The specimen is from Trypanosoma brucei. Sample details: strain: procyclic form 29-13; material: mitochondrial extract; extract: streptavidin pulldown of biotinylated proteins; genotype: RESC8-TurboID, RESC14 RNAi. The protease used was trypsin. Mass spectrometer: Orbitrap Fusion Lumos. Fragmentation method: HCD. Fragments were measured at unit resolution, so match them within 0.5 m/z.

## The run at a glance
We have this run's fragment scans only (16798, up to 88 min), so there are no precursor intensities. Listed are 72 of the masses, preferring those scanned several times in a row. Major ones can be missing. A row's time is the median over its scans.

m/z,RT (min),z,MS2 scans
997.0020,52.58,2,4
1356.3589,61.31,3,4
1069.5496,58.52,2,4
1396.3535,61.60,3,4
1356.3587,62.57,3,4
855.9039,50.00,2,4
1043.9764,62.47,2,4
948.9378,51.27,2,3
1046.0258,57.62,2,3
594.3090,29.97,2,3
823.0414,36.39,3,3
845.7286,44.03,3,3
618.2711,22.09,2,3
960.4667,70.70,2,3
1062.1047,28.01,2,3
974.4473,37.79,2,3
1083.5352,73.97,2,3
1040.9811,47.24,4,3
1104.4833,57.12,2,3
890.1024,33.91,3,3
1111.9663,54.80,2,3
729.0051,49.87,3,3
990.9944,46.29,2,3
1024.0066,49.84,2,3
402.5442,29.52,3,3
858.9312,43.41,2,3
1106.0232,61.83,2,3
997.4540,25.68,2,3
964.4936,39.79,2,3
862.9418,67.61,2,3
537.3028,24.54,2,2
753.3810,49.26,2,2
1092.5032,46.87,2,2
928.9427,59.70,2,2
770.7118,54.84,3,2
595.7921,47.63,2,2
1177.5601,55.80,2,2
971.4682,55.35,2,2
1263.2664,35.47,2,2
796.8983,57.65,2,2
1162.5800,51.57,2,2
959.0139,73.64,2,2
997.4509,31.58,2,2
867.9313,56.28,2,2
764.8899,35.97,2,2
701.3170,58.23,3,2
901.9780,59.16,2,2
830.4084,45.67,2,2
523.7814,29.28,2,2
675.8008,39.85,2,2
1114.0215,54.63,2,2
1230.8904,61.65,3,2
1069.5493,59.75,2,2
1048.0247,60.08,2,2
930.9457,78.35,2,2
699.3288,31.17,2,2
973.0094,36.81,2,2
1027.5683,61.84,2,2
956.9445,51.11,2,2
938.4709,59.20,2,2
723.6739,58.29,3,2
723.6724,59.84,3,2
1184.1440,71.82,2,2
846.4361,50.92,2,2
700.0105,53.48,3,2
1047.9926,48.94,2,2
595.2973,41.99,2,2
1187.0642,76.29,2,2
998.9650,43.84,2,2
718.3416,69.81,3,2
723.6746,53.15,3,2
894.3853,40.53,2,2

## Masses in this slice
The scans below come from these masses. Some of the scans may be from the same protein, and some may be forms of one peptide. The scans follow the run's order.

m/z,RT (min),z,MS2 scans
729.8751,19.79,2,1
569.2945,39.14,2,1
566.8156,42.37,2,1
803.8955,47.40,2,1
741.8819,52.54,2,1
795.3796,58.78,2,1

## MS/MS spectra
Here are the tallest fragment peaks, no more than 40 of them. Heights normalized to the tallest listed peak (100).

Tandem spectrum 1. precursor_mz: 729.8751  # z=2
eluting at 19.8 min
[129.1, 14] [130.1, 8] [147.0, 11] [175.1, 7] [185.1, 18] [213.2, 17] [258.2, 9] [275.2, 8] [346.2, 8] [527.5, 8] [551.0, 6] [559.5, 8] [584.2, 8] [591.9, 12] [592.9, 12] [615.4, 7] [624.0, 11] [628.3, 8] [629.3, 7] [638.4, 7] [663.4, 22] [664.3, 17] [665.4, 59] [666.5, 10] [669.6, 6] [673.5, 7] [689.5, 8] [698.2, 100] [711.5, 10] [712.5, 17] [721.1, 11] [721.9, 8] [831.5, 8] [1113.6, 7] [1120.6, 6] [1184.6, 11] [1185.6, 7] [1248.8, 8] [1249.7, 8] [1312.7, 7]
Assignments: [(185.1, "a2"), (213.2, "b2"), (129.1, "y1-H2O"), (592.9, "b11²⁺"), (624.0, "y11²⁺"), (1184.6, "b11"), (721.1, "parent-H2O²⁺"), (147.0, "y1"), (258.2, "y2-NH3"), (628.3, "y6"), (346.2, "y3"), (275.2, "y2"), (559.5, "y10²⁺"), (831.5, "b7"), (673.5, "y12²⁺"), (1113.6, "b10"), (1312.7, "b12"), (1185.6, "b11 13C")]
Match: LVEM[+15.9949]GREPANAQK
Conf.: almost certain, 99%

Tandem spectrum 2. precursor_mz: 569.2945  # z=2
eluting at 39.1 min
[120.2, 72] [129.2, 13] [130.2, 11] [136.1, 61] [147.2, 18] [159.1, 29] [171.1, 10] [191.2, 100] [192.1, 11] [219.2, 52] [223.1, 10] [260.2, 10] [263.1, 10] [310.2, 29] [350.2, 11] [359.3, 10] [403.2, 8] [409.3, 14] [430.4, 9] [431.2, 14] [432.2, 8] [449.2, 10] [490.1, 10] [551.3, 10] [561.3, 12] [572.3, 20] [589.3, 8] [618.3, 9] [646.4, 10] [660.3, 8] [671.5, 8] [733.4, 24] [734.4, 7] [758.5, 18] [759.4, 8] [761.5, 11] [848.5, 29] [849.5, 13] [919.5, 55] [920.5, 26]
Assignments: [(191.2, "a2"), (120.2, "imm F"), (919.5, "y9"), (219.2, "b2"), (848.5, "y8"), (920.5, "y9 13C"), (147.2, "y1"), (849.5, "y8 13C"), (129.2, "y1-H2O"), (761.5, "y7"), (260.2, "y2"), (646.4, "y6"), (359.3, "y3 or b4-H2O"), (430.4, "y4")]
Match: AFASDTDAVLK
Conf.: almost certain, 99%

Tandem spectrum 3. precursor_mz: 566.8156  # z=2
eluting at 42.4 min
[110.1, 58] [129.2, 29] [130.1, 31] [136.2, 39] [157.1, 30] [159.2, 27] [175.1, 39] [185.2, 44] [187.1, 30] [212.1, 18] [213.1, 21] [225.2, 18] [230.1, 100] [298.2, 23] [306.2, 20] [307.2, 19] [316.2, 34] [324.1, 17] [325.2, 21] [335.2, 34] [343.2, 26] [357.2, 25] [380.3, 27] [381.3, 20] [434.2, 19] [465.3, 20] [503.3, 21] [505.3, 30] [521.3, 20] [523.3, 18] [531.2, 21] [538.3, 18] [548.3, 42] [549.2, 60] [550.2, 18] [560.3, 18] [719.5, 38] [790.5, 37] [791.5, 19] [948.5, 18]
Assignments: [(230.1, "b2"), (719.5, "y7"), (790.5, "y8"), (335.2, "y3"), (130.1, "y1-NH3"), (505.3, "y5"), (129.2, "y1-H2O"), (343.2, "b3"), (325.2, "b3-H2O"), (213.1, "b2-NH3"), (791.5, "y8 13C"), (434.2, "y4"), (212.1, "b2-H2O")]
Match: DNLATLAVTSK
Conf.: almost certain, 99%

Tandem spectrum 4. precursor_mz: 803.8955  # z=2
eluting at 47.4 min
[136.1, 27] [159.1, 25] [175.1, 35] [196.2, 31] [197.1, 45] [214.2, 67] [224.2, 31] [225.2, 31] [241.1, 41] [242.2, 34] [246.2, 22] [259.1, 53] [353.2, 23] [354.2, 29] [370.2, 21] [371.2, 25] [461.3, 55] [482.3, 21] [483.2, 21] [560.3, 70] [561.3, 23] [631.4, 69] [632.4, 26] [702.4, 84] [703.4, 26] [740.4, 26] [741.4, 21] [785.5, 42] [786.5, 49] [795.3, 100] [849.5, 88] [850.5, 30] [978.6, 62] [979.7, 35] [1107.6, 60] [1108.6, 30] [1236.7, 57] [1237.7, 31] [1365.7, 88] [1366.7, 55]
Assignments: [(795.3, "parent-H2O²⁺"), (849.5, "y8"), (1365.7, "y12"), (702.4, "y7"), (560.3, "y5"), (631.4, "y6"), (214.2, "a2"), (978.6, "y9"), (1107.6, "y10"), (1236.7, "y11"), (461.3, "y4"), (1366.7, "y12 13C"), (979.7, "y9 13C"), (175.1, "y1"), (1237.7, "y11 13C"), (225.2, "b2-NH3"), (224.2, "b2-H2O"), (850.5, "y8 13C"), (1108.6, "y10 13C"), (354.2, "b3-NH3"), (632.4, "y6 13C"), (703.4, "y7 13C"), (371.2, "b3"), (561.3, "y5 13C"), (353.2, "b3-H2O"), (246.2, "y2"), (482.3, "b4-H2O")]
Match: QLEEEEFAAVTNAR
Conf.: almost certain, 99%

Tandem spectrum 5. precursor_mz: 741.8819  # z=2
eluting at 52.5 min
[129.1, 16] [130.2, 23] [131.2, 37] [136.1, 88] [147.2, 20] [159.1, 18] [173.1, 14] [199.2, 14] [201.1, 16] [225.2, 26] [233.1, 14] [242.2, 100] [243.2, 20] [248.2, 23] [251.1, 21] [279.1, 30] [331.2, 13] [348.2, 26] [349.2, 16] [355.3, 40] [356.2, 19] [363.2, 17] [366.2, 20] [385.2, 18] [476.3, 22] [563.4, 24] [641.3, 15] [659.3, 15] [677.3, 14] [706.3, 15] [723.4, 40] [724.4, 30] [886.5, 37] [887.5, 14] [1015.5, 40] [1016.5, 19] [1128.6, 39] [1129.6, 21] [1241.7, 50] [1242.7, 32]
Assignments: [(242.2, "b2"), (136.1, "imm Y"), (1241.7, "y10"), (723.4, "y6"), (355.3, "b3"), (1015.5, "y8"), (1128.6, "y9"), (886.5, "y7"), (1242.7, "y10 13C"), (225.2, "b2-NH3"), (563.4, "y5"), (130.2, "y1-NH3"), (248.2, "y2"), (476.3, "y4"), (1129.6, "y9 13C"), (147.2, "y1"), (1016.5, "y8 13C"), (363.2, "y3"), (129.1, "y1-H2O"), (706.3, "y6-NH3"), (887.5, "y7 13C")]
Match: IQLLEYC[+57.0215]SLDTK
Conf.: almost certain, 99%

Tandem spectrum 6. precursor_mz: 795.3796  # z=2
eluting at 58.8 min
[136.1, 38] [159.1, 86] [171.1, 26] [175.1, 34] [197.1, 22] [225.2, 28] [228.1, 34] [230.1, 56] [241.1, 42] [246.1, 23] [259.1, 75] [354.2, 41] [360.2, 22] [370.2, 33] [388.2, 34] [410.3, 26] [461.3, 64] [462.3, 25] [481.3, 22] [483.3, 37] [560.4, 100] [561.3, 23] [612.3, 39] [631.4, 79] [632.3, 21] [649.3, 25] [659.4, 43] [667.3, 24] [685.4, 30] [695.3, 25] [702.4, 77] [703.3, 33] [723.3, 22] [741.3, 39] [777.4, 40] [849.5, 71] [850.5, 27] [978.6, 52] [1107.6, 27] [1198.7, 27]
Compared with scan 4, the neutral mass is about 17.03 Da lighter. Shared peaks include scan 4's y2, y4, y5, y6, y7, y8, y9 and y10. Moved by the same mass: scan 4's b3 to 354.2.
Assignments: [(560.4, "y5"), (631.4, "y6"), (702.4, "y7"), (849.5, "y8"), (461.3, "y4"), (978.6, "y9"), (354.2, "b3"), (612.3, "b5"), (741.3, "b6"), (483.3, "b4"), (228.1, "y2-H2O"), (175.1, "y1"), (703.3, "y7 13C"), (225.2, "b2"), (850.5, "y8 13C"), (1107.6, "y10"), (462.3, "y4 13C"), (246.1, "y2"), (561.3, "y5 13C"), (723.3, "b6-H2O"), (197.1, "a2"), (360.2, "y3"), (632.3, "y6 13C")]
Match: [-17.0265]-QLEEEEFAAVTNAR
Conf.: almost certain, 99%

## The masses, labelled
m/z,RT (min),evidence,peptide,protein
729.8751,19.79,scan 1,LVEM[+15.9949]GREPANAQK,DUF2779 domain-containing protein (Q384Y7)
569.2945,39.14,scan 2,AFASDTDAVLK,DUF2779 domain-containing protein (Q384Y7)
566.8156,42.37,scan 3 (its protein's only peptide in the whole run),DNLATLAVTSK,Treble clef zinc finger domain-containing protein (Q388L7) (rests on one peptide)
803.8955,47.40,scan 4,QLEEEEFAAVTNAR,DUF2779 domain-containing protein (Q384Y7)
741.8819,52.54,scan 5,IQLLEYC[+57.0215]SLDTK,DUF2779 domain-containing protein (Q384Y7)
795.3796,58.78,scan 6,[-17.0265]-QLEEEEFAAVTNAR,DUF2779 domain-containing protein (Q384Y7)

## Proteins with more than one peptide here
- Scans 1, 2, 4, 5 and 6: 4 peptides of DUF2779 domain-containing protein (Tb11.02.4660, Q384Y7). These scans cover residues 431-443, 446-456, 715-728 and 918-929 of its 967 residues.